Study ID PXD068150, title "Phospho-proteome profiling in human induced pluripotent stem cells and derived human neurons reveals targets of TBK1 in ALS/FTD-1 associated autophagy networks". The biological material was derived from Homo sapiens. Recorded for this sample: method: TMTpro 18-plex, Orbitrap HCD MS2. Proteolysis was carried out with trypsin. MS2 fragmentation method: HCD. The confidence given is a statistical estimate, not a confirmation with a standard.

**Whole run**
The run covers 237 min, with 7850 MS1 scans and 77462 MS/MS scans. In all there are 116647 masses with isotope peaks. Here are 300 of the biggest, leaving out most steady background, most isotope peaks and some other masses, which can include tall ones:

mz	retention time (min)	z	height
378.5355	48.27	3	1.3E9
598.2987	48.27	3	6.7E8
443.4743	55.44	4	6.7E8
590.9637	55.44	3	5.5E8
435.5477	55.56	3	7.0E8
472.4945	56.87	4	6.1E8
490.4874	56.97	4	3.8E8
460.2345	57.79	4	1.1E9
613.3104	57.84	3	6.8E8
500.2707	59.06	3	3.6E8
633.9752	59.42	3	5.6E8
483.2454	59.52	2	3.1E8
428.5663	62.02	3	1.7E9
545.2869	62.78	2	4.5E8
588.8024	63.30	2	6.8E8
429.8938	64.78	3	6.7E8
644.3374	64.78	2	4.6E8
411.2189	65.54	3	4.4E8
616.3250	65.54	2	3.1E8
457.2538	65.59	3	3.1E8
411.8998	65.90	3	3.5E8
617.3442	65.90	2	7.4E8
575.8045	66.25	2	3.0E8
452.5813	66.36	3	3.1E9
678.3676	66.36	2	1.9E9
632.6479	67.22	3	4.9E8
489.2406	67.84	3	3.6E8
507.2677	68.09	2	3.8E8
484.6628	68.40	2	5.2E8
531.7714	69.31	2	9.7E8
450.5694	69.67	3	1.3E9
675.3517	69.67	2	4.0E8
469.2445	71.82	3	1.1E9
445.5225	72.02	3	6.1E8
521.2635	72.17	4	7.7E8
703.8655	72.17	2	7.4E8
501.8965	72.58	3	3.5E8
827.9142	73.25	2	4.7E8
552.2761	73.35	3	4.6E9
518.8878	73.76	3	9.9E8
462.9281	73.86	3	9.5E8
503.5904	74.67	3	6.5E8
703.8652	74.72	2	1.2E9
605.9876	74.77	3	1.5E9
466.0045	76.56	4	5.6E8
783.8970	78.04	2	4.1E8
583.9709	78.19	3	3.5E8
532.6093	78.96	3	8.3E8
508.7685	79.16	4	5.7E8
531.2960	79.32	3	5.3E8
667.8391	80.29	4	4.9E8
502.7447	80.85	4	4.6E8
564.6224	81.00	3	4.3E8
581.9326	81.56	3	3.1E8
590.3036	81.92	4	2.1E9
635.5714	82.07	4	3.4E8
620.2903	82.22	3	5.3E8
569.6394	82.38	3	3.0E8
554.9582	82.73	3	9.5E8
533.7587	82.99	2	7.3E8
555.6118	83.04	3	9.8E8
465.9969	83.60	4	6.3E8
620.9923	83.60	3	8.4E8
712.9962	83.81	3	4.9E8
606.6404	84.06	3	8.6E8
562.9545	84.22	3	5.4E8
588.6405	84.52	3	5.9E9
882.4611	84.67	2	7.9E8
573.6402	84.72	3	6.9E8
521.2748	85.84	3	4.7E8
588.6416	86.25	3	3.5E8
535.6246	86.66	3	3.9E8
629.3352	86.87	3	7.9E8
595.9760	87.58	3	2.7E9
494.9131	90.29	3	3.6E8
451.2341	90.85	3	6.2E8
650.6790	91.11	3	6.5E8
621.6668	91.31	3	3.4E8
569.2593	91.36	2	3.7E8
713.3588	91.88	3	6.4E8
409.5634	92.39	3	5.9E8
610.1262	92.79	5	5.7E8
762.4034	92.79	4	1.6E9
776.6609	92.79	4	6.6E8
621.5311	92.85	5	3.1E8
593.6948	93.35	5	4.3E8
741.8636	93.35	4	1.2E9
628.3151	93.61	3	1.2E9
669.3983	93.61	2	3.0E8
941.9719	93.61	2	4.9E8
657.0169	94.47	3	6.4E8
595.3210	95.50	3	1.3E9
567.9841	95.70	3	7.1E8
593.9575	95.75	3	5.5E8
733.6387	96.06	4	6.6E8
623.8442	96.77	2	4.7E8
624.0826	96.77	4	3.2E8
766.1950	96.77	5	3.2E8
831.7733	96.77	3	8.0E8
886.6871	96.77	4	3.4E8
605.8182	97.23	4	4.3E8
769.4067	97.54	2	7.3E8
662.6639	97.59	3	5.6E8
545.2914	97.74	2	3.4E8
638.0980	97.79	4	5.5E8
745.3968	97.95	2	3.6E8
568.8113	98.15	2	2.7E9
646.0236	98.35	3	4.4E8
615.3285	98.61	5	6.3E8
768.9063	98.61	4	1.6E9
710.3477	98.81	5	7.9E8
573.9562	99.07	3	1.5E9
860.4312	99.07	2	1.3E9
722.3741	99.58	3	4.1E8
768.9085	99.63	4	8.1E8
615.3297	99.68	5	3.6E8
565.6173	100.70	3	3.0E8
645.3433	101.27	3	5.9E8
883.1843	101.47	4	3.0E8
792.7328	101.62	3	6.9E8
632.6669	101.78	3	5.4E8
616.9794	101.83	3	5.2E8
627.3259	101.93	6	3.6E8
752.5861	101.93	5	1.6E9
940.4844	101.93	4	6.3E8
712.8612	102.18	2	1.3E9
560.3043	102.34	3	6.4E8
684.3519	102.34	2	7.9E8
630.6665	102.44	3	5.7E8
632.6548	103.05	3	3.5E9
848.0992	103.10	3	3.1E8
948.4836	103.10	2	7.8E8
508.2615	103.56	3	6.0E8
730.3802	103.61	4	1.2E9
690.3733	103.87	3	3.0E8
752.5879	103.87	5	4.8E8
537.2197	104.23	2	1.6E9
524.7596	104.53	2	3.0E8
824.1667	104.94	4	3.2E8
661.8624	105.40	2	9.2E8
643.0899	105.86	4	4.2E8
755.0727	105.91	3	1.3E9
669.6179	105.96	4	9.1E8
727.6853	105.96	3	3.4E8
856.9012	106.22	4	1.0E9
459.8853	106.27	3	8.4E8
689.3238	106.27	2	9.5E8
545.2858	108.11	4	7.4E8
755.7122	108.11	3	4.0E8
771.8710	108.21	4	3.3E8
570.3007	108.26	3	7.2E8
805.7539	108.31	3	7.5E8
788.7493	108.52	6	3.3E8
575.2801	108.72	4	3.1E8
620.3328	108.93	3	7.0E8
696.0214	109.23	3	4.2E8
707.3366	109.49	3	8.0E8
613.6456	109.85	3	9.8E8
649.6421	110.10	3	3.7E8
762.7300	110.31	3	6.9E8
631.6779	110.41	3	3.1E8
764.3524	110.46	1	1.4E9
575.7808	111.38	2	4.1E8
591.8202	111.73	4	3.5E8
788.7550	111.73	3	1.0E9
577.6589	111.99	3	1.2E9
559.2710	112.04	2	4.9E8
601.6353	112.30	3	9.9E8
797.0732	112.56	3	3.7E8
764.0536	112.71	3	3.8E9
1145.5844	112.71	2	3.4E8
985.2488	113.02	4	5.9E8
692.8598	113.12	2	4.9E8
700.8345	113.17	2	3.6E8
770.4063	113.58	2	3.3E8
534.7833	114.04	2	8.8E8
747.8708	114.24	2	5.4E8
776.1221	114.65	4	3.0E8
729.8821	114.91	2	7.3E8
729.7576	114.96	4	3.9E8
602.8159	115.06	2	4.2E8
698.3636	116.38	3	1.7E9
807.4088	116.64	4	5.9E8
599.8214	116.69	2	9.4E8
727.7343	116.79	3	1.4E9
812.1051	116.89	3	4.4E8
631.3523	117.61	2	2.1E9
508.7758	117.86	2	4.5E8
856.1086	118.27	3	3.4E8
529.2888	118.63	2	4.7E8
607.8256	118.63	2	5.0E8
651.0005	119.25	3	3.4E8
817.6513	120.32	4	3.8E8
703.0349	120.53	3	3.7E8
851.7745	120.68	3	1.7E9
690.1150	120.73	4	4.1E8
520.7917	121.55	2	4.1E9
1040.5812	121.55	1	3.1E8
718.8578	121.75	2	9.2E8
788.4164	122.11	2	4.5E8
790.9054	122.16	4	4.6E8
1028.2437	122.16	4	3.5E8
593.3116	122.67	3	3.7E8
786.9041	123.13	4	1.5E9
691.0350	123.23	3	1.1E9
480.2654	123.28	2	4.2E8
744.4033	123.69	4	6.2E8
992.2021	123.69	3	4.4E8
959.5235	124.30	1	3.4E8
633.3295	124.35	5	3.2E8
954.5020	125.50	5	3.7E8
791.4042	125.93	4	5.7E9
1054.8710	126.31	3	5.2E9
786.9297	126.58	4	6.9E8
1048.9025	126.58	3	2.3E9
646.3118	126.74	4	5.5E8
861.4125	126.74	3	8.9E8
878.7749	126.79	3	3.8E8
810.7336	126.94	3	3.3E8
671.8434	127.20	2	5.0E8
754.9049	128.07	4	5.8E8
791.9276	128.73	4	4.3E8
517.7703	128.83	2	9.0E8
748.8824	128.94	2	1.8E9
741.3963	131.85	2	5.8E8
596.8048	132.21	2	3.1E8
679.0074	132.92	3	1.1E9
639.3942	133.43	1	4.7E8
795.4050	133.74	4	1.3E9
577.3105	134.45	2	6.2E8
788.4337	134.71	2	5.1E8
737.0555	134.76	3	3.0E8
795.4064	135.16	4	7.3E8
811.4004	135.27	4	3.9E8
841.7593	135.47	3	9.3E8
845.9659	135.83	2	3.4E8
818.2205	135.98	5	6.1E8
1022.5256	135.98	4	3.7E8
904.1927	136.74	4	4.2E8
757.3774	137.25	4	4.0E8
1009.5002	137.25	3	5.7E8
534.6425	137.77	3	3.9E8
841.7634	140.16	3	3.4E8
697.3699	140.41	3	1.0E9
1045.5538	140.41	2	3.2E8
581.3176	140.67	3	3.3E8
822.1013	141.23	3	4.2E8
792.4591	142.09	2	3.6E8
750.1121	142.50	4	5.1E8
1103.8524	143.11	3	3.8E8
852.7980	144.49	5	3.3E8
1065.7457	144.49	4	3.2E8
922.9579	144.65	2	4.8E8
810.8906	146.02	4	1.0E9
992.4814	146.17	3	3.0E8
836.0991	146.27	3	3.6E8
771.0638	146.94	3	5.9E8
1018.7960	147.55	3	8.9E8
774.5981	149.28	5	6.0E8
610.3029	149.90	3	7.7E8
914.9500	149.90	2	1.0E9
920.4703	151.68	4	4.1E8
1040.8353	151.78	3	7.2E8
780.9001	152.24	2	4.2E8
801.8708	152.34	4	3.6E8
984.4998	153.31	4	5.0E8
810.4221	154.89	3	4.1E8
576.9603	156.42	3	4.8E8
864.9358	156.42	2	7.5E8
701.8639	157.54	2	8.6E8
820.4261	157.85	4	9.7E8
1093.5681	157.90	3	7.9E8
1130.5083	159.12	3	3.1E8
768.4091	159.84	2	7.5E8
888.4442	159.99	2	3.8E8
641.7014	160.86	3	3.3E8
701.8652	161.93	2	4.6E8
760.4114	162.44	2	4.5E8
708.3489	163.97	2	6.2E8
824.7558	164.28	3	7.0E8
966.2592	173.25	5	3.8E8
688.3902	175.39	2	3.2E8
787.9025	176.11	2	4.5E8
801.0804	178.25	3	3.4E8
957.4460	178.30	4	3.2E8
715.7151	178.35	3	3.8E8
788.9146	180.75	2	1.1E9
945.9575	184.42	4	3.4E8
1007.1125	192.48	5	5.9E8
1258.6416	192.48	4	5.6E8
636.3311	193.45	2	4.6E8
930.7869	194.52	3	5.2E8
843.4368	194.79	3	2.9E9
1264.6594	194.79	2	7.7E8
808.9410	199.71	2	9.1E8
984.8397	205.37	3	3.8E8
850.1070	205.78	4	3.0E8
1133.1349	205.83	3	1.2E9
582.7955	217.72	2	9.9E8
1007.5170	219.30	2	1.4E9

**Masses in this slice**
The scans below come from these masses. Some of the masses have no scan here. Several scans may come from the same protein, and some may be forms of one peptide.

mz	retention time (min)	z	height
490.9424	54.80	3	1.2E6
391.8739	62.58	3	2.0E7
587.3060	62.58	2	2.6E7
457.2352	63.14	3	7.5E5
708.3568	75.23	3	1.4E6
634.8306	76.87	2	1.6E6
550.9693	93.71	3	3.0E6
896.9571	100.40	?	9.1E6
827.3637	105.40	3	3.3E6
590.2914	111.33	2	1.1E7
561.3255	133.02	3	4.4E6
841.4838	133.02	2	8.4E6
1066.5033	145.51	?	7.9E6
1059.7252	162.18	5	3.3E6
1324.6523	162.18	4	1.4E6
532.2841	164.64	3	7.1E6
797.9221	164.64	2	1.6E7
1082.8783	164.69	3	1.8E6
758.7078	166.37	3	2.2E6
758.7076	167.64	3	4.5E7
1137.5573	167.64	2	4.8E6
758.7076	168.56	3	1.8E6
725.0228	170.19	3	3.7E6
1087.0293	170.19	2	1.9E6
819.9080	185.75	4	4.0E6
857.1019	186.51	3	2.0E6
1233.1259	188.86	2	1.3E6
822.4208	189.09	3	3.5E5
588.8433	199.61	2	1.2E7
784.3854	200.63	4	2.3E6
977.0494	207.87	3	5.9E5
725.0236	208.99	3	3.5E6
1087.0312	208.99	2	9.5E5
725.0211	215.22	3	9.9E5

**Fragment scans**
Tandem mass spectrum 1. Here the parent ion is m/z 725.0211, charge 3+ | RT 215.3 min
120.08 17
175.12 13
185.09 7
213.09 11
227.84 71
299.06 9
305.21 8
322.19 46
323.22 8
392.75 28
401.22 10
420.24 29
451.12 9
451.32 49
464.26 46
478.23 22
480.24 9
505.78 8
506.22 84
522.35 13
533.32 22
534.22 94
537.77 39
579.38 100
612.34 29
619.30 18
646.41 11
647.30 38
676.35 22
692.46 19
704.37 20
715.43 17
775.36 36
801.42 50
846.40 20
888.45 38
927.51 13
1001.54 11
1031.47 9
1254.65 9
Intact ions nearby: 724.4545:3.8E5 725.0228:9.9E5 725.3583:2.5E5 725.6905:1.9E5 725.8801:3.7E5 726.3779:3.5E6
Possible sequences:
* [TMTpro]-DILS[Phospho]PDM[Oxidation]ISPPLGDFR [0.99]
Peaks accounted for: F immonium = 120.08, y1+ = 175.12, tag ion = 305.21, y2+ = 322.19, y7++ = 401.22, b1+ = 420.24, internal PPLGD = 480.24, b2+ = 533.32, b3+ = 646.41, y6+ = 704.37, b4-H3PO4+ = 715.43, y7+ = 801.42, y8+ = 888.45, b6-H3PO4+ = 927.51, y9+ = 1001.54

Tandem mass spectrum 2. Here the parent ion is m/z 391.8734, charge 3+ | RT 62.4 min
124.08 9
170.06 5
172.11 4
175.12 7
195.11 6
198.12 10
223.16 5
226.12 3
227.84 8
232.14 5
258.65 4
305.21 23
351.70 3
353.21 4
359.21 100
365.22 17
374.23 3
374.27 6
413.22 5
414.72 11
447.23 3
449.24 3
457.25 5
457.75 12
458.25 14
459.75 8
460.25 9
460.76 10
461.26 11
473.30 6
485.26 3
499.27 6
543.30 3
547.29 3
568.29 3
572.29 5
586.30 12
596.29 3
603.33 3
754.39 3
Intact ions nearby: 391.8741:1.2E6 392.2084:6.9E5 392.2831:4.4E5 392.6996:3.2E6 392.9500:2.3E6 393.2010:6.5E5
Possible sequences:
* [TMTpro]-S[Phospho]VTRNGR [0.99]
Peaks accounted for: y1+ = 175.12, y2+ = 232.14, tag ion = 305.21, y6++ = 351.70, prec-H3PO4+++ = 359.21, b2-H3PO4+ = 473.30, y4-NH3+ = 485.26, y5-NH3+ = 586.30, y5+ = 603.33

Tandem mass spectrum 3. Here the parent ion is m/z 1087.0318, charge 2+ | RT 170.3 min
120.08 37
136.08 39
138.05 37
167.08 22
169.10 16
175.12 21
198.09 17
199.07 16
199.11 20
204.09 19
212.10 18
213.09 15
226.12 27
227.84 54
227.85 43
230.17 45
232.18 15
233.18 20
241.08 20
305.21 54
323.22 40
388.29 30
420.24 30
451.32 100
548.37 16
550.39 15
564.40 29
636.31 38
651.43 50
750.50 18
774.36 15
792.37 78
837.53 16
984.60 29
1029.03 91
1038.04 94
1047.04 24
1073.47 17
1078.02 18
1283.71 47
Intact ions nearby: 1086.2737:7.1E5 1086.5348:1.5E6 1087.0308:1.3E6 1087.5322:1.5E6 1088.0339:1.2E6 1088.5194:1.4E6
Possible sequences:
* [TMTpro]-DSESS[Phospho]PSDFSVSLK[TMTpro] [0.85]
* [TMTpro]-DSES[Phospho]SPSDFSVSLK[TMTpro] [0.15]
Same sequence; the site is what is uncertain.
Peaks accounted for (top candidate): F immonium = 120.08, tag ion = 305.21, b1+ = 420.24, y1+ = 451.32, y2+ = 564.40, b3+ = 636.31, y3+ = 651.43, y4+ = 750.50, b5-H3PO4+ = 792.37, y5+ = 837.53, y6+ = 984.60, prec-H3PO4++ = 1038.04, prec-H2O++ = 1078.02, y9+ = 1283.71

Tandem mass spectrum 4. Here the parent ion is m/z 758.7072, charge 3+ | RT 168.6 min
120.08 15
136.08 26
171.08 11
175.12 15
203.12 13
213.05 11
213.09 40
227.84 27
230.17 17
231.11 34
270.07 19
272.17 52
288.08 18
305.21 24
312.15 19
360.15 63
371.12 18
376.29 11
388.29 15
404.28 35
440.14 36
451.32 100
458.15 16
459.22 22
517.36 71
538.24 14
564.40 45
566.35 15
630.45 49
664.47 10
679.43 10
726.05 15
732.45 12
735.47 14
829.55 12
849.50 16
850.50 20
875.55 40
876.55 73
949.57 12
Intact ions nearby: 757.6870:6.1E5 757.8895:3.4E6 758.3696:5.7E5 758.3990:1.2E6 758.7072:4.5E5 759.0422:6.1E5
Possible sequences:
* [TMTpro]-VLLQASQDENFGNTT[Phospho]PR [0.70]
* [TMTpro]-VLLQASQDENFGNT[Phospho]TPR [0.10]
* [TMTpro]-VLLQAS[Phospho]QDENFGNTTPR [0.05]
Same sequence; the site is what is uncertain.
Peaks accounted for (top candidate): F immonium = 120.08, y1+ = 175.12, y2+ = 272.17, tag ion = 305.21, a1+ = 376.29, b1+ = 404.28, b2+ = 517.36, b3+ = 630.45, b5+ = 829.55

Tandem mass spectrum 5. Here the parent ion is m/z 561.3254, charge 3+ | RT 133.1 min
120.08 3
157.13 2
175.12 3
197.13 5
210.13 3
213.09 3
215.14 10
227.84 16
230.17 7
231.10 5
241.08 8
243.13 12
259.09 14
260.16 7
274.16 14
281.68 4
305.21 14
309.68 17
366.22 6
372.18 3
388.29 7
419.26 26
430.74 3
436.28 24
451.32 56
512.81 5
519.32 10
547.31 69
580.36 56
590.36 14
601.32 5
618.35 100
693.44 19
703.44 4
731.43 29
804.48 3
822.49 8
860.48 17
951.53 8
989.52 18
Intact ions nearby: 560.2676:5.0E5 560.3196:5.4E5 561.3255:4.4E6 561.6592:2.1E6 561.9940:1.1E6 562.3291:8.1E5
Possible sequences:
* [TMTpro]-NQAIEELEK[TMTpro] [0.99]
Peaks accounted for: internal IE-CO = 215.14, internal EE-CO = 231.10, internal EE-H2O = 241.08, internal IE = 243.13, internal EE = 259.09, y2-H2O++ = 281.68, tag ion = 305.21, internal IEE = 372.18, b1+ = 419.26, y1+ = 451.32, a2+ = 519.32, b2+ = 547.31, y2+ = 580.36, a3+ = 590.36, b3-NH3+ = 601.32, b3+ = 618.35, y3+ = 693.44, a4+ = 703.44, b4+ = 731.43, y4-H2O+ = 804.48, y4+ = 822.49, b5+ = 860.48, y5+ = 951.53, b6+ = 989.52

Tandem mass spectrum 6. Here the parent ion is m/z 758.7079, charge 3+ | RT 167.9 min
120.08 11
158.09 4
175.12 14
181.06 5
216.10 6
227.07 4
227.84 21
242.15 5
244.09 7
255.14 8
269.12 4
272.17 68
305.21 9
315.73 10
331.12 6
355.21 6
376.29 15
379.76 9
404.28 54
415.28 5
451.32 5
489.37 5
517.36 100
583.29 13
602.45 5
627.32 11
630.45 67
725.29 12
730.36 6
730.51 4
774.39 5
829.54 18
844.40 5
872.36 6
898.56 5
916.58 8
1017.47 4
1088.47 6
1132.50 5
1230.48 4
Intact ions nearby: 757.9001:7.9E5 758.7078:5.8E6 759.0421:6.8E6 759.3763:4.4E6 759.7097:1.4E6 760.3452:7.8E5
Possible sequences:
* [TMTpro]-VLLQASQDENFGNTT[Phospho]PR [0.98]
Peaks accounted for: F immonium = 120.08, y1-NH3+ = 158.09, y1+ = 175.12, internal SQ = 216.10, internal LQ = 242.15, internal QD = 244.09, y2-NH3+ = 255.14, y2+ = 272.17, tag ion = 305.21, internal SQD = 331.12, y3-H3PO4+ = 355.21, a1+ = 376.29, b1+ = 404.28, a2+ = 489.37, b2+ = 517.36, a3+ = 602.45, y6-H3PO4+ = 627.32, b3+ = 630.45, y6+ = 725.29, y7-H3PO4+ = 774.39, b5+ = 829.54, y7+ = 872.36, b6-H2O+ = 898.56, b6+ = 916.58, y9-H3PO4+ = 1017.47, y10-H3PO4+ = 1132.50, y10+ = 1230.48

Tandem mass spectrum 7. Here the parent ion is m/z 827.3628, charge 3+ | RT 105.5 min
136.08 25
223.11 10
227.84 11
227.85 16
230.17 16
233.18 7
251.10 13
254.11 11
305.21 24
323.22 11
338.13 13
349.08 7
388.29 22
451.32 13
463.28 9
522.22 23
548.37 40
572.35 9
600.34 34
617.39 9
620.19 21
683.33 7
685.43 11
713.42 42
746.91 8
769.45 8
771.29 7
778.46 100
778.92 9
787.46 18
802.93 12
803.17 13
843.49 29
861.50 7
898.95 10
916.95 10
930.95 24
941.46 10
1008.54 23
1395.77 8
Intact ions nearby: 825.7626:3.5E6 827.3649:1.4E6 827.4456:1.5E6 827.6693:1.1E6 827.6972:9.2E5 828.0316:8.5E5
Possible sequences:
* [TMTpro]-SM[Oxidation]GSQEDDSGNK[TMTpro]PSSYS[Phospho] [0.45]
* [TMTpro]-SM[Oxidation]GSQEDDSGNK[TMTpro]PSS[Phospho]YS [0.30]
* [TMTpro]-SM[Oxidation]GSQEDDSGNK[TMTpro]PS[Phospho]SYS [0.10]
Same sequence; the site is what is uncertain.
Peaks accounted for (top candidate): Y immonium = 136.08, y2-H3PO4+ = 251.10, tag ion = 305.21, y3-H3PO4+ = 338.13, y2+ = 349.08, y5-H3PO4+ = 522.22, y5+ = 620.19, b4+ = 683.33, b12++ = 930.95

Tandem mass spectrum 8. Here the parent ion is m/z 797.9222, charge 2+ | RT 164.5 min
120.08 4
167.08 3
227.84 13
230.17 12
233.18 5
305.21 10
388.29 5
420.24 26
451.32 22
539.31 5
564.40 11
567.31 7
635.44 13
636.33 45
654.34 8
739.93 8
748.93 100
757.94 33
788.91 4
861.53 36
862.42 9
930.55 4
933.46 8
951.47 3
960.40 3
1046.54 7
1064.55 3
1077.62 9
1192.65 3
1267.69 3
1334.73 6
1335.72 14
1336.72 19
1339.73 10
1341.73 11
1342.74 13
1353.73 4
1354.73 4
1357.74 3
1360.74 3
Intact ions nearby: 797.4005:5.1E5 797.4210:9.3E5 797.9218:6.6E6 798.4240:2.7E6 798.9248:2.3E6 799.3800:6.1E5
Possible sequences:
* [TMTpro]-DFS[Phospho]PEALK[TMTpro] [0.99]
Peaks accounted for: F immonium = 120.08, tag ion = 305.21, b1+ = 420.24, y1+ = 451.32, a2+ = 539.31, y2+ = 564.40, b2+ = 567.31, y3+ = 635.44, b3-H3PO4+ = 636.33, prec-H3PO4++ = 748.93, prec-H2O++ = 788.91, y5+ = 861.53, b5-H3PO4+ = 862.42, y6-H3PO4+ = 930.55, b6-H3PO4+ = 933.46, b5+ = 960.40, b7-H3PO4+ = 1046.54, y7-H3PO4+ = 1077.62

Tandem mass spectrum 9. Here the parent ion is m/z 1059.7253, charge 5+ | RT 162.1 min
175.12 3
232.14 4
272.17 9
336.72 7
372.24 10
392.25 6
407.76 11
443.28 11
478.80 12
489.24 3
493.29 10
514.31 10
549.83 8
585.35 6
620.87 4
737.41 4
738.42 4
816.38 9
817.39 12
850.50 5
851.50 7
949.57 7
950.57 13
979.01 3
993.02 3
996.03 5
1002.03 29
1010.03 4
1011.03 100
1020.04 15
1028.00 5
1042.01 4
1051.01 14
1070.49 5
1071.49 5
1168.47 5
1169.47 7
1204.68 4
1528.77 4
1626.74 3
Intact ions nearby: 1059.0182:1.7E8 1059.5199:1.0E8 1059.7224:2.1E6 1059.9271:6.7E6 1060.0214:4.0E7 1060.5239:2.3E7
Possible sequences:
* [TMTpro]-LC[Carbamidomethyl]K[TMTpro]AMS[Phospho]LGS[Phospho]VTFTDVAIDFSQDEWEWLNLAQRSLYK[TMTpro] [0.10]
* [TMTpro]-LC[Carbamidomethyl]K[TMTpro]AMSLGS[Phospho]VTFTDVAIDFS[Phospho]QDEWEWLNLAQRSLYK[TMTpro] [0.05]
* [TMTpro]-DQEEALSLDRSSTIASDHVVDTQDLTEFLDEASSPGEFAVFLLHR [0.05]
* [TMTpro]-LC[Carbamidomethyl]K[TMTpro]AMS[Phospho]LGSVTFTDVAIDFS[Phospho]QDEWEWLNLAQRSLYK[TMTpro] [0.05]
Peaks accounted for (top candidate): y4++ = 407.76, y6++ = 549.83, y7++ = 585.35

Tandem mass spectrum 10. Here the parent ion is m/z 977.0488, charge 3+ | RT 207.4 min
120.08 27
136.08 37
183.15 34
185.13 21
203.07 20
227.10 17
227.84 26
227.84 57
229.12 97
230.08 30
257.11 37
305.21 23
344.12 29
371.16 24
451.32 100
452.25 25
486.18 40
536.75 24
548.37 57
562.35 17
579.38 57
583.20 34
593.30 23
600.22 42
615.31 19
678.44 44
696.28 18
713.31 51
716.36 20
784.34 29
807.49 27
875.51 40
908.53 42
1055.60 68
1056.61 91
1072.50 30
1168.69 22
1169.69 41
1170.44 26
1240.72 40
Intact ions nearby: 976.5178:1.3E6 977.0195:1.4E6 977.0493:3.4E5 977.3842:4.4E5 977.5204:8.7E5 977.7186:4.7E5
Possible sequences:
* [TMTpro]-M[Oxidation]YTQNNIQS[Phospho]YPIGEDEESES[Phospho]D [0.30]
* [TMTpro]-M[Oxidation]YTQNNIQS[Phospho]YPIGEDEES[Phospho]ESD [0.30]
* [TMTpro]-M[Oxidation]YTQNNIQSYPIGEDEES[Phospho]ES[Phospho]D [0.20]
Same sequence; the site is what is uncertain.
Peaks accounted for (top candidate): Y immonium = 136.08, y2-H3PO4+ = 203.07, tag ion = 305.21, b1+ = 452.25, b2+ = 615.31, b3+ = 716.36, b6+ = 1072.50

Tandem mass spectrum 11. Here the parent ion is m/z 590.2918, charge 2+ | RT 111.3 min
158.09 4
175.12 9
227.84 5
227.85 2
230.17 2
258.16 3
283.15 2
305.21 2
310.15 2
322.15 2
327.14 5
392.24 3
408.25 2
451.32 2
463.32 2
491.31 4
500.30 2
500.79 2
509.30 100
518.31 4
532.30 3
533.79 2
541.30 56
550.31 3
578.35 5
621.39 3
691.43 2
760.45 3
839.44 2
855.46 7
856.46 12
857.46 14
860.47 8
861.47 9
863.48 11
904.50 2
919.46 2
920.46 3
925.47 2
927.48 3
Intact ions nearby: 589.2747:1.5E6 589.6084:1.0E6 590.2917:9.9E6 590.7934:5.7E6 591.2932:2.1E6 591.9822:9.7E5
Possible sequences:
* [TMTpro]-SVSLS[Phospho]M[Oxidation]R [0.99]
Peaks accounted for: y1-NH3+ = 158.09, y1+ = 175.12, y2-CH4SO+ = 258.16, tag ion = 305.21, y2+ = 322.15, b1+ = 392.24, a2+ = 463.32, b2+ = 491.31, prec-H3PO4++ = 541.30, b3+ = 578.35, b4+ = 691.43, b5-H3PO4+ = 760.45

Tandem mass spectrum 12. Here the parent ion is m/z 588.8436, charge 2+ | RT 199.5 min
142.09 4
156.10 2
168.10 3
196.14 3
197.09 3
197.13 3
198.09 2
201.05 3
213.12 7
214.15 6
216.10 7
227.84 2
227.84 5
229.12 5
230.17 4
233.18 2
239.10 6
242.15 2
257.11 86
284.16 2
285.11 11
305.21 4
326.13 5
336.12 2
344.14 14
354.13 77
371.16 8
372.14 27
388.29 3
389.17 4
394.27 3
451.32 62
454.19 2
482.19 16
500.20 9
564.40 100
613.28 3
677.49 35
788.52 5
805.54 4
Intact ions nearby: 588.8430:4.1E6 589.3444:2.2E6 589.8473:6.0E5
Possible sequences:
* [Acetyl]-AEEGAILK[TMTpro] [0.95]
Peaks accounted for: internal GAI = 242.15, tag ion = 305.21, a3+ = 344.14, b3-H2O+ = 354.13, b3+ = 372.14, y1+ = 451.32, b5-H2O+ = 482.19, b5+ = 500.20, y2+ = 564.40, b6+ = 613.28, y3+ = 677.49, y5-NH3+ = 788.52, y5+ = 805.54

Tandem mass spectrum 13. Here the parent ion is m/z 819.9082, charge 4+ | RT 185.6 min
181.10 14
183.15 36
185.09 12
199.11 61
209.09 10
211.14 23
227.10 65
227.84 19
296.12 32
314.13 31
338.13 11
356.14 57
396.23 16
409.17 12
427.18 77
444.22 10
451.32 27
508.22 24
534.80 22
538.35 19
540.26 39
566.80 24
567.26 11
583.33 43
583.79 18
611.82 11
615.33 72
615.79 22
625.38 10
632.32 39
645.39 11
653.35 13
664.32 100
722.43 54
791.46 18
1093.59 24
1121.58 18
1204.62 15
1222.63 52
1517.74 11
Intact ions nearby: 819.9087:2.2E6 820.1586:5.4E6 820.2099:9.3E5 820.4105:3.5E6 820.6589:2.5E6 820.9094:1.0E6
Possible sequences: unknown

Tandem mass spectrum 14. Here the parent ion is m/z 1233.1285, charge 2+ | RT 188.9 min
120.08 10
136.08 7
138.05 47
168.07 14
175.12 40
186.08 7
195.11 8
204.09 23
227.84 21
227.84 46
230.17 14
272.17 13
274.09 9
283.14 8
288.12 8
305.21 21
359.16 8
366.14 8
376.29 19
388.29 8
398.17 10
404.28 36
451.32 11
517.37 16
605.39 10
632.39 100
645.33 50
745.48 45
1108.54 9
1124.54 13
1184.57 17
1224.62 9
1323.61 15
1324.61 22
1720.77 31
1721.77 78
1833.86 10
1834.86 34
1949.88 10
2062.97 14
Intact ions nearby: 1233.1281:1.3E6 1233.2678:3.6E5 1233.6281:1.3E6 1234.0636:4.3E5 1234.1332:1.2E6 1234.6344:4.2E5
Possible sequences:
* [TMTpro]-VLDIPGQDSETVFDIQNDR [0.90]
Peaks accounted for: F immonium = 120.08, y1+ = 175.12, internal PGQ = 283.14, tag ion = 305.21, a1+ = 376.29, internal PGQD = 398.17, b1+ = 404.28, b2+ = 517.37, b3+ = 632.39, y5+ = 645.33, b4+ = 745.48, prec-NH3++ = 1224.62, y11+ = 1323.61, y11+ 13C = 1324.61, y15+ = 1720.77, y16+ = 1833.86

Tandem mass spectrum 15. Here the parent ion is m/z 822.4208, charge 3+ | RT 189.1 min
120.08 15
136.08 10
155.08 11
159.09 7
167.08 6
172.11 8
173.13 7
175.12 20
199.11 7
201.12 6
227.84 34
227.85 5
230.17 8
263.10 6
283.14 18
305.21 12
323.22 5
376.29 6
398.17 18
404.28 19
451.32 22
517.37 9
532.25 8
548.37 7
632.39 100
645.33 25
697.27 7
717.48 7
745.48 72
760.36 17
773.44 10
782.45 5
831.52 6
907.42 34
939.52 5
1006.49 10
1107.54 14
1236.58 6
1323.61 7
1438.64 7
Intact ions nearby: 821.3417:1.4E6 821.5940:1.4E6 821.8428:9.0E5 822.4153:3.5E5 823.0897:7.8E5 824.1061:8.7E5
Same neutral mass as scan 14, in a different charge state and at about the same time. Shared peaks include that scan's b1+, b2+, b3+, b4+, y1+, y5+ and y11+.
Possible sequences:
* [TMTpro]-VLDIPGQDSETVFDIQNDR [0.99]
Peaks accounted for: F immonium = 120.08, internal PG = 155.08, internal TV-CO = 173.13, y1+ = 175.12, internal TV = 201.12, internal FD = 263.10, internal PGQ = 283.14, tag ion = 305.21, a1+ = 376.29, internal PGQD = 398.17, b1+ = 404.28, b2+ = 517.37, y4+ = 532.25, b3+ = 632.39, y5+ = 645.33, a4+ = 717.48, b4+ = 745.48, y6+ = 760.36, y7+ = 907.42, y8+ = 1006.49, y9+ = 1107.54, y10+ = 1236.58, y11+ = 1323.61, y12+ = 1438.64

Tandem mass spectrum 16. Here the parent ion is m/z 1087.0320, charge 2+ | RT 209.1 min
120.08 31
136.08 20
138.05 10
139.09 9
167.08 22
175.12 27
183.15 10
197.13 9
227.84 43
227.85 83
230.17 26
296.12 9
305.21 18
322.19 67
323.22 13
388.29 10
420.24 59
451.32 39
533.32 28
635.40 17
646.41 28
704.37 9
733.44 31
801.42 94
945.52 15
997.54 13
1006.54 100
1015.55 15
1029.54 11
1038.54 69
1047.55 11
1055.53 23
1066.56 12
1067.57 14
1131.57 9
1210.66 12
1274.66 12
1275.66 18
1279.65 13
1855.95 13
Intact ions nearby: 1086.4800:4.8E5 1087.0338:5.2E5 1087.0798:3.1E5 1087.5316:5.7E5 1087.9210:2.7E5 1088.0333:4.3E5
The same neutral mass as scan 1, in a different charge state, but 6 min earlier. A modification may sit on another residue here, which would move the fragments between the two sites. The peaks in common include scan 1's b1+, b2+, b3+, y1+, y2+, y6+ and y7+.
Possible sequences:
* [TMTpro]-DILSPDM[Oxidation]IS[Phospho]PPLGDFR [0.99]
Peaks accounted for: F immonium = 120.08, y1+ = 175.12, tag ion = 305.21, y2+ = 322.19, b1+ = 420.24, b2+ = 533.32, b3+ = 646.41, y6+ = 704.37, b4+ = 733.44, y7+ = 801.42, b6+ = 945.52, b9-H3PO4+ = 1274.66, b9-H3PO4+ 13C = 1275.66

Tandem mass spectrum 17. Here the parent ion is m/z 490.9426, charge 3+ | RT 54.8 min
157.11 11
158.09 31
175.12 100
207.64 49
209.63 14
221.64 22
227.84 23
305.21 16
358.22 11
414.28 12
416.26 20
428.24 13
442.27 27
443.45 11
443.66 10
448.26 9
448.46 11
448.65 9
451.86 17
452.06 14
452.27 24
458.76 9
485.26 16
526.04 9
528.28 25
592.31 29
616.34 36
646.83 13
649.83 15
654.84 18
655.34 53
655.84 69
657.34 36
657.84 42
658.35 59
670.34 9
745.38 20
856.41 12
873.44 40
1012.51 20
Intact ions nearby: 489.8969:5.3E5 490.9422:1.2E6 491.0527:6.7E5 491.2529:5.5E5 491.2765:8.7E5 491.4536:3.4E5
Possible sequences:
* [TMTpro]-HRQEAEQLR [0.99]
Peaks accounted for: y1-H2O+ = 157.11, y1-NH3+ = 158.09, y1+ = 175.12, b1++ = 221.64, tag ion = 305.21, a1+ = 414.28, y3+ = 416.26, b4++ = 428.24, b1+ = 442.27, prec-NH3+++ = 485.26, b6++ = 528.28, b7++ = 592.31, y5+ = 616.34, y6+ = 745.38, y7-NH3+ = 856.41, y7+ = 873.44, y8-NH3+ = 1012.51

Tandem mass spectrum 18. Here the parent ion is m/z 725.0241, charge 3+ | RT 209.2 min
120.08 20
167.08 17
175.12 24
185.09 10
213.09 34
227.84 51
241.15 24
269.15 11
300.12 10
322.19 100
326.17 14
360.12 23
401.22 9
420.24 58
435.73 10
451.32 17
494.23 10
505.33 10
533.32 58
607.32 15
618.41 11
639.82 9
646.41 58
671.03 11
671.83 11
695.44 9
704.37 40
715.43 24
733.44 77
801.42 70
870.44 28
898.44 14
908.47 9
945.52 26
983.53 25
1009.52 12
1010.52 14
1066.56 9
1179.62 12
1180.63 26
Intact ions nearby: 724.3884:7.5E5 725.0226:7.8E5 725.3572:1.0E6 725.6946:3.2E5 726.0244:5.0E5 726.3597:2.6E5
Same neutral mass as scan 16, at another charge and at about the same time. Recurring here: that scan's b2+, b3+, b4+, b6+, y1+, y2+, y6+ and y7+.
Possible sequences:
* [TMTpro]-DILSPDM[Oxidation]IS[Phospho]PPLGDFR [0.99]
Peaks accounted for: F immonium = 120.08, internal SP-H2O = 167.08, y1+ = 175.12, internal SP = 185.09, internal PD = 213.09, internal SPD = 300.12, y2+ = 322.19, internal PDM[Oxidation] = 360.12, y7++ = 401.22, b1+ = 420.24, y8-H3PO4++ = 435.73, y4+ = 494.23, a2+ = 505.33, b2+ = 533.32, y5+ = 607.32, a3+ = 618.41, b3+ = 646.41, y12-H3PO4++ = 671.83, y6+ = 704.37, b4-H2O+ = 715.43, b4+ = 733.44, y7+ = 801.42, y8-H3PO4+ = 870.44, b6+ = 945.52, y9-H3PO4+ = 983.53

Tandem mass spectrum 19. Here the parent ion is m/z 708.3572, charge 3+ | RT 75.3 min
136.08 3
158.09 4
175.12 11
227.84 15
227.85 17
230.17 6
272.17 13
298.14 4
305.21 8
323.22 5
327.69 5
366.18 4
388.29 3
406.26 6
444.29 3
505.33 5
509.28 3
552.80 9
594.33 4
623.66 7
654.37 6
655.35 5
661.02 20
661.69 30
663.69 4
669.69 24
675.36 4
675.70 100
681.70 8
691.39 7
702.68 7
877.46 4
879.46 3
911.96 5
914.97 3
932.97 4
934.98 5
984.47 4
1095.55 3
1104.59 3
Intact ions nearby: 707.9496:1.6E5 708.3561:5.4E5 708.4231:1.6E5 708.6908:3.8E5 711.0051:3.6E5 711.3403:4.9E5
Possible sequences:
* [TMTpro]-RPAEATSSPTS[Phospho]PERPR [0.85]
Peaks accounted for: y1-NH3+ = 158.09, y1+ = 175.12, y2+ = 272.17, internal PAE = 298.14, tag ion = 305.21, y5++ = 327.69, b7++ = 509.28, b8++ = 552.80, y5+ = 654.37, prec-H3PO4+++ = 675.70, prec-NH3+++ = 702.68, b14-H3PO4++ = 877.46, y10-H3PO4+ = 1095.55, b8+ = 1104.59

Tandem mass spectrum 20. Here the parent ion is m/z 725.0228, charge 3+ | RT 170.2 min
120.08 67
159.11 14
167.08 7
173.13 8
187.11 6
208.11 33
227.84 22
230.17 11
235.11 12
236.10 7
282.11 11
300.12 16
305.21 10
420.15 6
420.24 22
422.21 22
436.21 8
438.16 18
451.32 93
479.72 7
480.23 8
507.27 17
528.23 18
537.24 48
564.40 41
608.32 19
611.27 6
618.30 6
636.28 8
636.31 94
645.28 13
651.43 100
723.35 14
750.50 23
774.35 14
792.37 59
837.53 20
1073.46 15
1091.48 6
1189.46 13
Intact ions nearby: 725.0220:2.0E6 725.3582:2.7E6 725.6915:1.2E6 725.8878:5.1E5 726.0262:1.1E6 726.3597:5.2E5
The same neutral mass as scan 3, at another charge and at about the same time. Shared peaks include scan 3's b1+, b3+, y1+, y2+, y3+, y4+ and y5+.
Possible sequences:
* [TMTpro]-DSESS[Phospho]PSDFSVSLK[TMTpro] [0.95]
Peaks accounted for: F immonium = 120.08, internal SV-CO = 159.11, internal SV = 187.11, internal FS = 235.11, internal PSD-H2O = 282.11, internal PSD = 300.12, tag ion = 305.21, b1+ = 420.24, y1+ = 451.32, b2+ = 507.27, y2+ = 564.40, a3+ = 608.32, b3-H2O+ = 618.30, b3+ = 636.31, y3+ = 651.43, b4+ = 723.35, y4+ = 750.50, b5-H3PO4+ = 792.37, y5+ = 837.53, b8-H3PO4+ = 1091.48, b8+ = 1189.46

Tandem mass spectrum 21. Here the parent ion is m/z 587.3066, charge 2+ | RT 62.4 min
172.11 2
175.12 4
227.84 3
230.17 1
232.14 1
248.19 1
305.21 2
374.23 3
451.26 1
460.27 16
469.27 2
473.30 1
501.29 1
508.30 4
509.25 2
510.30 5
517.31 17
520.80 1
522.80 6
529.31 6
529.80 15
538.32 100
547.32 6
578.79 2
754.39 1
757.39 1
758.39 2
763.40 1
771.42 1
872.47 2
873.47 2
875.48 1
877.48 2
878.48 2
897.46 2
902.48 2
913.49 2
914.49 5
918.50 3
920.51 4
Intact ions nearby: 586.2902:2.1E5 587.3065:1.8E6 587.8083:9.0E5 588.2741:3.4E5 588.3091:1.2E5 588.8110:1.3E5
Possible sequences:
* [TMTpro]-S[Phospho]VTRNGR [0.90]
* [TMTpro]-SVT[Phospho]RNGR [0.05]
Same sequence; the site is what is uncertain.
Peaks accounted for (top candidate): y1+ = 175.12, y2+ = 232.14, tag ion = 305.21, b6-H3PO4++ = 451.26, b2-H3PO4+ = 473.30, prec-H3PO4++ = 538.32, prec-NH3++ = 578.79

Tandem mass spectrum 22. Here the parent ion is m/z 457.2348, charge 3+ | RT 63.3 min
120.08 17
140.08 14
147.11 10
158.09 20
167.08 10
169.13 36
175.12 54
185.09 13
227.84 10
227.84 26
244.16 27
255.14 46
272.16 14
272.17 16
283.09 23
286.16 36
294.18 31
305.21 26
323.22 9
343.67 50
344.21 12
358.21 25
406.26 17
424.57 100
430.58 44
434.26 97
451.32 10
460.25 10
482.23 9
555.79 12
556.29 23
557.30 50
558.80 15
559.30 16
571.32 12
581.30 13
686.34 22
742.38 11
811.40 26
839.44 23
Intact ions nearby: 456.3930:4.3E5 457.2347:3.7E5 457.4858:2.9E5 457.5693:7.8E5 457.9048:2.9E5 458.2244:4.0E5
Possible sequences:
* [TMTpro]-RGS[Phospho]QPSTPR [0.99]
Peaks accounted for: y1-NH3+ = 158.09, y1+ = 175.12, y2-NH3+ = 255.14, y2+ = 272.17, b3-H3PO4++ = 294.18, tag ion = 305.21, b4-H3PO4++ = 358.21, prec-H3PO4+++ = 424.57, y4+ = 460.25, y5+ = 557.30, y8-H3PO4+ = 811.40

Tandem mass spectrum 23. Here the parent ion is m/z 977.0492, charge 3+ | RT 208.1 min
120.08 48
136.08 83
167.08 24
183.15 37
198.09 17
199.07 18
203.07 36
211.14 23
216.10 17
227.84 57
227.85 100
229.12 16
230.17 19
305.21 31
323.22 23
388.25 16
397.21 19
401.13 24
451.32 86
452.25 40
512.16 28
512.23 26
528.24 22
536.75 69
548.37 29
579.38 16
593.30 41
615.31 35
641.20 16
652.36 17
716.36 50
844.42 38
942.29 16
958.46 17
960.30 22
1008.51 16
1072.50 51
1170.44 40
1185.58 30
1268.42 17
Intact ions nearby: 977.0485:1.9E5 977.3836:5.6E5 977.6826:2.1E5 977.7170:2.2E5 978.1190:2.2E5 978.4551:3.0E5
Possible sequences:
* [TMTpro]-M[Oxidation]YTQNNIQSYPIGEDEES[Phospho]ES[Phospho]D [0.45]
* [TMTpro]-M[Oxidation]YTQNNIQS[Phospho]YPIGEDEESES[Phospho]D [0.35]
* [TMTpro]-M[Oxidation]YTQNNIQS[Phospho]YPIGEDEES[Phospho]ESD [0.05]
Same sequence; the site is what is uncertain.
Peaks accounted for (top candidate): Y immonium = 136.08, y2-H3PO4+ = 203.07, tag ion = 305.21, internal PIGE = 397.21, b1+ = 452.25, internal PIGED = 512.23, b2+ = 615.31, b3-CH4SO+ = 652.36, b3+ = 716.36, b4+ = 844.42, b5+ = 958.46, b6-CH4SO+ = 1008.51, b6+ = 1072.50, b7+ = 1185.58, y11-H3PO4+ = 1268.42

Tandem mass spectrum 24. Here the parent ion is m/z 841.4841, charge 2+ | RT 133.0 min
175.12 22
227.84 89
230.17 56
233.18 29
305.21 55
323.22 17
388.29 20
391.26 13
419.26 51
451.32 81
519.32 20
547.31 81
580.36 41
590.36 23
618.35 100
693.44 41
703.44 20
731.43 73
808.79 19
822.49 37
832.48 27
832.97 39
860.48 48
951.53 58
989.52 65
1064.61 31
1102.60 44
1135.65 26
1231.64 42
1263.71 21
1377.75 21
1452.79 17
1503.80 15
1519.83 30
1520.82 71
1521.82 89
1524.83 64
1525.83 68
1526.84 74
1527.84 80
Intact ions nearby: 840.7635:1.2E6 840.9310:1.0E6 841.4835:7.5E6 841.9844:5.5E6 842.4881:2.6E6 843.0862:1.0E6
The same neutral mass as scan 5, in a different charge state and at about the same time. Shared peaks include that scan's b4+, b5+, b6+, y1+, y2+, y3+, y4+ and y5+.
Possible sequences:
* [TMTpro]-NQAIEELEK[TMTpro] [0.99]
Peaks accounted for: tag ion = 305.21, a1+ = 391.26, b1+ = 419.26, y1+ = 451.32, a2+ = 519.32, b2+ = 547.31, y2+ = 580.36, a3+ = 590.36, b3+ = 618.35, y3+ = 693.44, a4+ = 703.44, b4+ = 731.43, y4+ = 822.49, prec-H2O++ = 832.48, prec-NH3++ = 832.97, b5+ = 860.48, y5+ = 951.53, b6+ = 989.52, y6+ = 1064.61, b7+ = 1102.60, y7+ = 1135.65, b8+ = 1231.64, y8+ = 1263.71

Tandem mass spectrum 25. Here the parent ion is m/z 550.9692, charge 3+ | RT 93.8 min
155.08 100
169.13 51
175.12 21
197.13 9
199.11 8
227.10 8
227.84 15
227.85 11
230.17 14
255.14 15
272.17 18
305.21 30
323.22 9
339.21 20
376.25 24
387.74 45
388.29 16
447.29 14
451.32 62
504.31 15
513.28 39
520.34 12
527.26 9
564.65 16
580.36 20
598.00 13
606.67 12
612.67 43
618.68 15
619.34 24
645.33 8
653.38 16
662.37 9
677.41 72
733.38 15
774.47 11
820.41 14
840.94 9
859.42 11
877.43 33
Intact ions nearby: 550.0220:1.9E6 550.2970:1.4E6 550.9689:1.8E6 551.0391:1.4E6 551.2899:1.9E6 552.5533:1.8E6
Possible sequences:
* [TMTpro]-AAGDGGSGPPEK[TMTpro] [0.99]
Peaks accounted for: internal GP = 155.08, internal PE-CO = 199.11, internal PE = 227.10, tag ion = 305.21, y3++ = 339.21, b1+ = 376.25, y4++ = 387.74, b2+ = 447.29, y1+ = 451.32, b3+ = 504.31, y2+ = 580.36, b4+ = 619.34, y3+ = 677.41, b6+ = 733.38, y4+ = 774.47, b7+ = 820.41, b8-H2O+ = 859.42, b8+ = 877.43

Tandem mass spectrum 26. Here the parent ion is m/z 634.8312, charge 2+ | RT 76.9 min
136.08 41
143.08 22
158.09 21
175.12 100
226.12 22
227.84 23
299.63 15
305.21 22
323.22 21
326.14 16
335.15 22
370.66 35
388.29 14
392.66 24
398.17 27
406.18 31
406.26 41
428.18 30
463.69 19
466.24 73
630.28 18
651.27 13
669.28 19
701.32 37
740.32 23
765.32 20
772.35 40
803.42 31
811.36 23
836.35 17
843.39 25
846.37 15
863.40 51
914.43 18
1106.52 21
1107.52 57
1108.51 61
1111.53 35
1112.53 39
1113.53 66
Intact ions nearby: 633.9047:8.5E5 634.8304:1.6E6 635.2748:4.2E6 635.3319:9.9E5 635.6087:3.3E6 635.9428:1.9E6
Possible sequences:
* [TMTpro]-TPQGDYQR [0.90]
Peaks accounted for: Y immonium = 136.08, y1-NH3+ = 158.09, y1+ = 175.12, tag ion = 305.21, internal PQGD = 398.17, b1+ = 406.26, y3+ = 466.24, b5+ = 803.42, y7-NH3+ = 846.37, y7+ = 863.40

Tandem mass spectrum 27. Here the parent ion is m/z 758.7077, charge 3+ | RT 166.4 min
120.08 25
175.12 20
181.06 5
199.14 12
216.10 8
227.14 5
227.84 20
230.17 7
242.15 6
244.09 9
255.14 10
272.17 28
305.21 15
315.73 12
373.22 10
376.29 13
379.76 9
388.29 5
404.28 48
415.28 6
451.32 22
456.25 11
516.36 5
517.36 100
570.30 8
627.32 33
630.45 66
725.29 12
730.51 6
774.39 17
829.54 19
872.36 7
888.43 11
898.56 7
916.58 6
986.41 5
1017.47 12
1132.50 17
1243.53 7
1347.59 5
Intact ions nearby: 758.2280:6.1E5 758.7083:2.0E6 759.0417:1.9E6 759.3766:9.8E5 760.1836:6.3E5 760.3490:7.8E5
The same precursor as scan 6. A modification may sit on another residue here, which would move the fragments between the two sites. Shared peaks include that scan's b2+, b3+, b5+, b6+, y1+, y2+, y6+ and y7+.
Possible sequences:
* [TMTpro]-VLLQASQDENFGNT[Phospho]TPR [0.80]
* [TMTpro]-VLLQASQDENFGNTT[Phospho]PR [0.15]
Same sequence; the site is what is uncertain.
Peaks accounted for (top candidate): F immonium = 120.08, y1+ = 175.12, internal SQ = 216.10, internal LQ = 242.15, internal QD = 244.09, y2-NH3+ = 255.14, y2+ = 272.17, tag ion = 305.21, y3+ = 373.22, a1+ = 376.29, b1+ = 404.28, y4-H3PO4+ = 456.25, b2+ = 517.36, y5-H3PO4+ = 570.30, y6-H3PO4+ = 627.32, b3+ = 630.45, y6+ = 725.29, y7-H3PO4+ = 774.39, b5+ = 829.54, y7+ = 872.36, y8-H3PO4+ = 888.43, b6-H2O+ = 898.56, b6+ = 916.58, y8+ = 986.41, y9-H3PO4+ = 1017.47, y10-H3PO4+ = 1132.50, y12-H3PO4+ = 1347.59

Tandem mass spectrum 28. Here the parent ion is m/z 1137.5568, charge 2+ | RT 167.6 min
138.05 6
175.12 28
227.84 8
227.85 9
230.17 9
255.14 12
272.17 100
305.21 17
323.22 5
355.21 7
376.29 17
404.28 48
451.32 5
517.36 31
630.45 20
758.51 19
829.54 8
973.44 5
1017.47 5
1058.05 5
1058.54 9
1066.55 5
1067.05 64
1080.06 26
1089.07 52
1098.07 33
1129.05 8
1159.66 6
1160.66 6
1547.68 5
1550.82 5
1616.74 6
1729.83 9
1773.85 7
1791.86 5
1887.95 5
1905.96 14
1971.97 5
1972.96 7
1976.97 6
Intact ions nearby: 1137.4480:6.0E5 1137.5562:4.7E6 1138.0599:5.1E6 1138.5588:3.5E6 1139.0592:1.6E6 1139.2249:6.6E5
Same neutral mass as scan 6, at another charge and at about the same time. The peaks in common include scan 6's b1+, b2+, b3+, b5+, y1+ and y2+.
Possible sequences:
* [TMTpro]-VLLQASQDENFGNTT[Phospho]PR [0.98]
Peaks accounted for: y1+ = 175.12, y2-NH3+ = 255.14, y2+ = 272.17, tag ion = 305.21, y3-H3PO4+ = 355.21, a1+ = 376.29, b1+ = 404.28, b2+ = 517.36, b3+ = 630.45, b4+ = 758.51, b5+ = 829.54, y9-H3PO4+ = 1017.47, prec-NH3++ = 1129.05, b8+ = 1159.66, b8+ 13C = 1160.66

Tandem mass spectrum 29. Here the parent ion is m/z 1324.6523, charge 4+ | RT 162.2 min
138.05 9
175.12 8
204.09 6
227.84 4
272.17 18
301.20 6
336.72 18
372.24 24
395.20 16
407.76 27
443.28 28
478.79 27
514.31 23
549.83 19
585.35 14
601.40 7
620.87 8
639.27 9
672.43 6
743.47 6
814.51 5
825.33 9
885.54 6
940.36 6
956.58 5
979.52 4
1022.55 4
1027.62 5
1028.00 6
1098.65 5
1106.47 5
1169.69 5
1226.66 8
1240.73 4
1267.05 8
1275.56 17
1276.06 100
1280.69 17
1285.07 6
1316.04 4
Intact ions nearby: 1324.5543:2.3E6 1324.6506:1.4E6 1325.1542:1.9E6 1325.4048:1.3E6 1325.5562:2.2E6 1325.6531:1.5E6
Possible sequences:
* [TMTpro]-LC[Carbamidomethyl]K[TMTpro]AMS[Phospho]LGSVTFTDVAIDFS[Phospho]QDEWEWLNLAQRSLYK[TMTpro] picked at isotope +1 [0.10]
* [TMTpro]-LC[Carbamidomethyl]K[TMTpro]AMS[Phospho]LGS[Phospho]VTFTDVAIDFSQDEWEWLNLAQRSLYK[TMTpro] picked at isotope +1 [0.05]
* [TMTpro]-LC[Carbamidomethyl]K[TMTpro]AMSLGS[Phospho]VTFTDVAIDFS[Phospho]QDEWEWLNLAQRSLYK[TMTpro] picked at isotope +1 [0.05]
* [TMTpro]-LC[Carbamidomethyl]K[TMTpro]AMSLGS[Phospho]VT[Phospho]FTDVAIDFSQDEWEWLN[Deamidated]LAQRSLYK[TMTpro] [0.05]
Peaks accounted for (top candidate): y6++ = 549.83, y7++ = 585.35, y6+ = 1098.65, y7+ = 1169.69

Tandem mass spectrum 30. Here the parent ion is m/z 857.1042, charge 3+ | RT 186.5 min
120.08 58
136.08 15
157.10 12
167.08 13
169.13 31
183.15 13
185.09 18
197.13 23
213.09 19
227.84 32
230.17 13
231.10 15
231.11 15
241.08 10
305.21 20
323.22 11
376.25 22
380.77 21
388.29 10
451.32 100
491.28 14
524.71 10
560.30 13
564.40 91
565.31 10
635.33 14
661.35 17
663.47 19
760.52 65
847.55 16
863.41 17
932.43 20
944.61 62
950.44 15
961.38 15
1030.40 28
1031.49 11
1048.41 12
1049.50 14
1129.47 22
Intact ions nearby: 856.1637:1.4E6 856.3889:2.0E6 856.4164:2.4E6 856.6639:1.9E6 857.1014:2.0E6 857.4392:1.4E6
Possible sequences:
* [TMTpro]-AN[Deamidated]S[Phospho]TSDSVFTETPSPVLK[TMTpro] [0.90]
Peaks accounted for: F immonium = 120.08, internal PS-CO = 157.10, internal PS-H2O = 167.08, internal PV-CO = 169.13, internal PS = 185.09, internal PV = 197.13, internal TE-H2O = 213.09, internal TE = 231.10, tag ion = 305.21, b1+ = 376.25, y4++ = 380.77, y1+ = 451.32, b2+ = 491.28, b3-H3PO4+ = 560.30, y2+ = 564.40, b4-H3PO4+ = 661.35, y3+ = 663.47, y4+ = 760.52, y5+ = 847.55, b6-H3PO4+ = 863.41, y6+ = 944.61, b7-H3PO4+ = 950.44, b6+ = 961.38, b7-H2O+ = 1030.40, y16-NH3++ = 1031.49, b7+ = 1048.41, b8-H3PO4+ = 1049.50, b8-H2O+ = 1129.47

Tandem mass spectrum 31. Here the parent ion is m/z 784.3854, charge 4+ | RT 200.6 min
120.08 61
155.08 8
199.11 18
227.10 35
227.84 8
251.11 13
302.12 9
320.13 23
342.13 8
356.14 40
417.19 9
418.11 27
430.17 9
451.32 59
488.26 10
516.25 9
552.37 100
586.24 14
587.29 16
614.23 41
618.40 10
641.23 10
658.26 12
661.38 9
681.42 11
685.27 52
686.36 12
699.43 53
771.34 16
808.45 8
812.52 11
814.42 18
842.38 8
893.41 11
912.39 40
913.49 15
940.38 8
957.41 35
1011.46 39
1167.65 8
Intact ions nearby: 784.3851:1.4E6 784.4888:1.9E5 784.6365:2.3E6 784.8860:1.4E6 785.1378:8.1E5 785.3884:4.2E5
Possible sequences:
* [Acetyl]-AHS[Phospho]PVAVQVPGM[Oxidation]QNNIADPEELFTK[TMTpro] [0.99]
Peaks accounted for: F immonium = 120.08, internal PG = 155.08, internal PE-CO = 199.11, internal PE = 227.10, b2+ = 251.11, internal PGM[Oxidation] = 302.12, b3-H3PO4+ = 320.13, internal DPE = 342.13, internal PEE = 356.14, b4-H3PO4+ = 417.19, b3+ = 418.11, internal PGM[Oxidation]Q = 430.17, y1+ = 451.32, b5-H3PO4+ = 516.25, y2+ = 552.37, a5+ = 586.24, b6-H3PO4+ = 587.29, b5+ = 614.23, internal PGM[Oxidation]QNN = 658.26, y3-H2O+ = 681.42, b6+ = 685.27, b7-H3PO4+ = 686.36, y3+ = 699.43, y4+ = 812.52, b8-H3PO4+ = 814.42, b8+ = 912.39, b9-H3PO4+ = 913.49, b9+ = 1011.46, y7+ = 1167.65

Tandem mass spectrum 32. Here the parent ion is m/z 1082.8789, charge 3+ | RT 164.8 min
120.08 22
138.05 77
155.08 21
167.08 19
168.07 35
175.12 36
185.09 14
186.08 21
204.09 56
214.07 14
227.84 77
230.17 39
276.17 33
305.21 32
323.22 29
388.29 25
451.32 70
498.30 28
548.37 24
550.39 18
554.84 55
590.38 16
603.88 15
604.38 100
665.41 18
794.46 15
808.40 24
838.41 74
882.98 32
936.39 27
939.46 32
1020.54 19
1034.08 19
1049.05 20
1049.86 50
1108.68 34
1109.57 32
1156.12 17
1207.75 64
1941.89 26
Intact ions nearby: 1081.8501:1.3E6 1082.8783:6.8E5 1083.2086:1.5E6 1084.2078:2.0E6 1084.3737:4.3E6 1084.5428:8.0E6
Possible sequences:
* [TMTpro]-K[TMTpro]EELVPSEEDFQGITPGAQGPSS[Phospho]R [0.65]
* [TMTpro]-K[TMTpro]EELVPSEEDFQGITPGAQGPS[Phospho]SR [0.25]
Same sequence; the site is what is uncertain.
Peaks accounted for (top candidate): F immonium = 120.08, internal PG = 155.08, internal PS-H2O = 167.08, y1+ = 175.12, internal PS = 185.09, tag ion = 305.21, b3++ = 498.30, b4++ = 554.84, b5++ = 604.38, y9-H3PO4+ = 838.41, b10++ = 882.98, y9+ = 936.39, y10-H3PO4+ = 939.46, b12++ = 1020.54, b13++ = 1049.05, b4+ = 1108.68, y12-H3PO4+ = 1109.57, b15++ = 1156.12, b5+ = 1207.75, y19-H3PO4+ = 1941.89

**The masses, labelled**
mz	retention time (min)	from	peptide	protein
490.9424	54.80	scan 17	[TMTpro]-HRQEAEQLR	LZTS2
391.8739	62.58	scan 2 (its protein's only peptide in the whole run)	[TMTpro]-S[Phospho]VTRNGR	ITPR1 (or a close relative) (rests on one peptide)
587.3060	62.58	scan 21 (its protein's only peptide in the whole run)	[TMTpro]-S[Phospho]VTRNGR (site uncertain)	ITPR1 (or a close relative) (rests on one peptide)
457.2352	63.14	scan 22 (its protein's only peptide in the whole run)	[TMTpro]-RGS[Phospho]QPSTPR	MEX3C (rests on one peptide)
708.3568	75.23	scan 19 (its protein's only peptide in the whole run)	[TMTpro]-RPAEATSSPTS[Phospho]PERPR	MMTAG2 (rests on one peptide)
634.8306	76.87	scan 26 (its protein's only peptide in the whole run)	[TMTpro]-TPQGDYQR	PRDM10 (rests on one peptide)
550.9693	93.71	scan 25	[TMTpro]-AAGDGGSGPPEK[TMTpro]	RNF40
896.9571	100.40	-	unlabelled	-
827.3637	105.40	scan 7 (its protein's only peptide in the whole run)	[TMTpro]-SM[Oxidation]GSQEDDSGNK[TMTpro]PSSYS[Phospho] (site uncertain)	COPS3 (rests on one peptide)
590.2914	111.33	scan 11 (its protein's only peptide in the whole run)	[TMTpro]-SVSLS[Phospho]M[Oxidation]R	BNIP3L (rests on one peptide)
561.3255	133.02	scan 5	[TMTpro]-NQAIEELEK[TMTpro]	STK26
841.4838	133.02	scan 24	[TMTpro]-NQAIEELEK[TMTpro]	STK26
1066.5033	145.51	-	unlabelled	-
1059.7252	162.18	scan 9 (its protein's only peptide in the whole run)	[TMTpro]-LC[Carbamidomethyl]K[TMTpro]AMS[Phospho]LGS[Phospho]VTFTDVAIDFSQDEWEWLNLAQRSLYK[TMTpro] (only a guess)	ZNF470, if the peptide is right (rests on one peptide)
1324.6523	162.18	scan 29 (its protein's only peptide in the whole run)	[TMTpro]-LC[Carbamidomethyl]K[TMTpro]AMS[Phospho]LGSVTFTDVAIDFS[Phospho]QDEWEWLNLAQRSLYK[TMTpro] picked at isotope +1 (only a guess)	ZNF470, if the peptide is right (rests on one peptide)
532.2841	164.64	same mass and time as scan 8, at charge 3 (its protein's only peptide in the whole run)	[TMTpro]-DFS[Phospho]PEALK[TMTpro]	EIF3H (rests on one peptide)
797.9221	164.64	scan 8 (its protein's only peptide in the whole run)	[TMTpro]-DFS[Phospho]PEALK[TMTpro]	EIF3H (rests on one peptide)
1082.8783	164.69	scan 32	[TMTpro]-K[TMTpro]EELVPSEEDFQGITPGAQGPSS[Phospho]R (site uncertain)	RNF40
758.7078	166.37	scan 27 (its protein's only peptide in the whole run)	[TMTpro]-VLLQASQDENFGNT[Phospho]TPR (site uncertain)	NUP107 (rests on one peptide)
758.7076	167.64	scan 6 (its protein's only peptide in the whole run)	[TMTpro]-VLLQASQDENFGNTT[Phospho]PR	NUP107 (rests on one peptide)
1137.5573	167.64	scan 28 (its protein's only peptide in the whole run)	[TMTpro]-VLLQASQDENFGNTT[Phospho]PR	NUP107 (rests on one peptide)
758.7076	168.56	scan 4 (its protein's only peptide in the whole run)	[TMTpro]-VLLQASQDENFGNTT[Phospho]PR (site uncertain)	NUP107 (rests on one peptide)
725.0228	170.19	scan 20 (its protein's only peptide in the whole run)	[TMTpro]-DSESS[Phospho]PSDFSVSLK[TMTpro]	NCK2 (rests on one peptide)
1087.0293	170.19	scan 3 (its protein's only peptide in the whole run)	[TMTpro]-DSESS[Phospho]PSDFSVSLK[TMTpro] (site uncertain)	NCK2 (rests on one peptide)
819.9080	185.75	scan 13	unlabelled	-
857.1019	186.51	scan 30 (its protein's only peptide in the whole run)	[TMTpro]-AN[Deamidated]S[Phospho]TSDSVFTETPSPVLK[TMTpro]	CDC42EP3 (rests on one peptide)
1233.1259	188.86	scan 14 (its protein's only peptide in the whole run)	[TMTpro]-VLDIPGQDSETVFDIQNDR	PKN2 (rests on one peptide)
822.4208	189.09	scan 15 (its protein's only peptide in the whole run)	[TMTpro]-VLDIPGQDSETVFDIQNDR	PKN2 (rests on one peptide)
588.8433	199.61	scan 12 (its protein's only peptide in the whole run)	[Acetyl]-AEEGAILK[TMTpro]	RUFY4 (rests on one peptide)
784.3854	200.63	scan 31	[Acetyl]-AHS[Phospho]PVAVQVPGM[Oxidation]QNNIADPEELFTK[TMTpro]	STK26
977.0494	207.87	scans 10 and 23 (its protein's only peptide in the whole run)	[TMTpro]-M[Oxidation]YTQNNIQSYPIGEDEES[Phospho]ES[Phospho]D (site uncertain)	SLC18A2 (rests on one peptide)
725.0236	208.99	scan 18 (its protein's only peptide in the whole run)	[TMTpro]-DILSPDM[Oxidation]IS[Phospho]PPLGDFR	CDC42EP3 (rests on one peptide)
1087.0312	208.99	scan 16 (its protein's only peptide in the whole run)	[TMTpro]-DILSPDM[Oxidation]IS[Phospho]PPLGDFR	CDC42EP3 (rests on one peptide)
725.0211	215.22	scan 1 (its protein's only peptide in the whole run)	[TMTpro]-DILS[Phospho]PDM[Oxidation]ISPPLGDFR	CDC42EP3 (rests on one peptide)

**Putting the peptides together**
- Scans 1, 16, 18 and 30: 2 peptides of Cdc42 effector protein 3 (CDC42EP3, Q9UKI2). These scans cover residues 24-39 and 87-104 of its 254 residues.
- Scans 5, 24 and 31: 2 peptides of Serine/threonine-protein kinase 26 (STK26, Q9P289). These scans cover residues 2-26 and 375-383 of its 416 residues.
- Scans 25 and 32: 2 peptides of E3 ubiquitin-protein ligase BRE1B (RNF40, O75150). These scans cover residues 9-20 and 579-602 of its 1001 residues.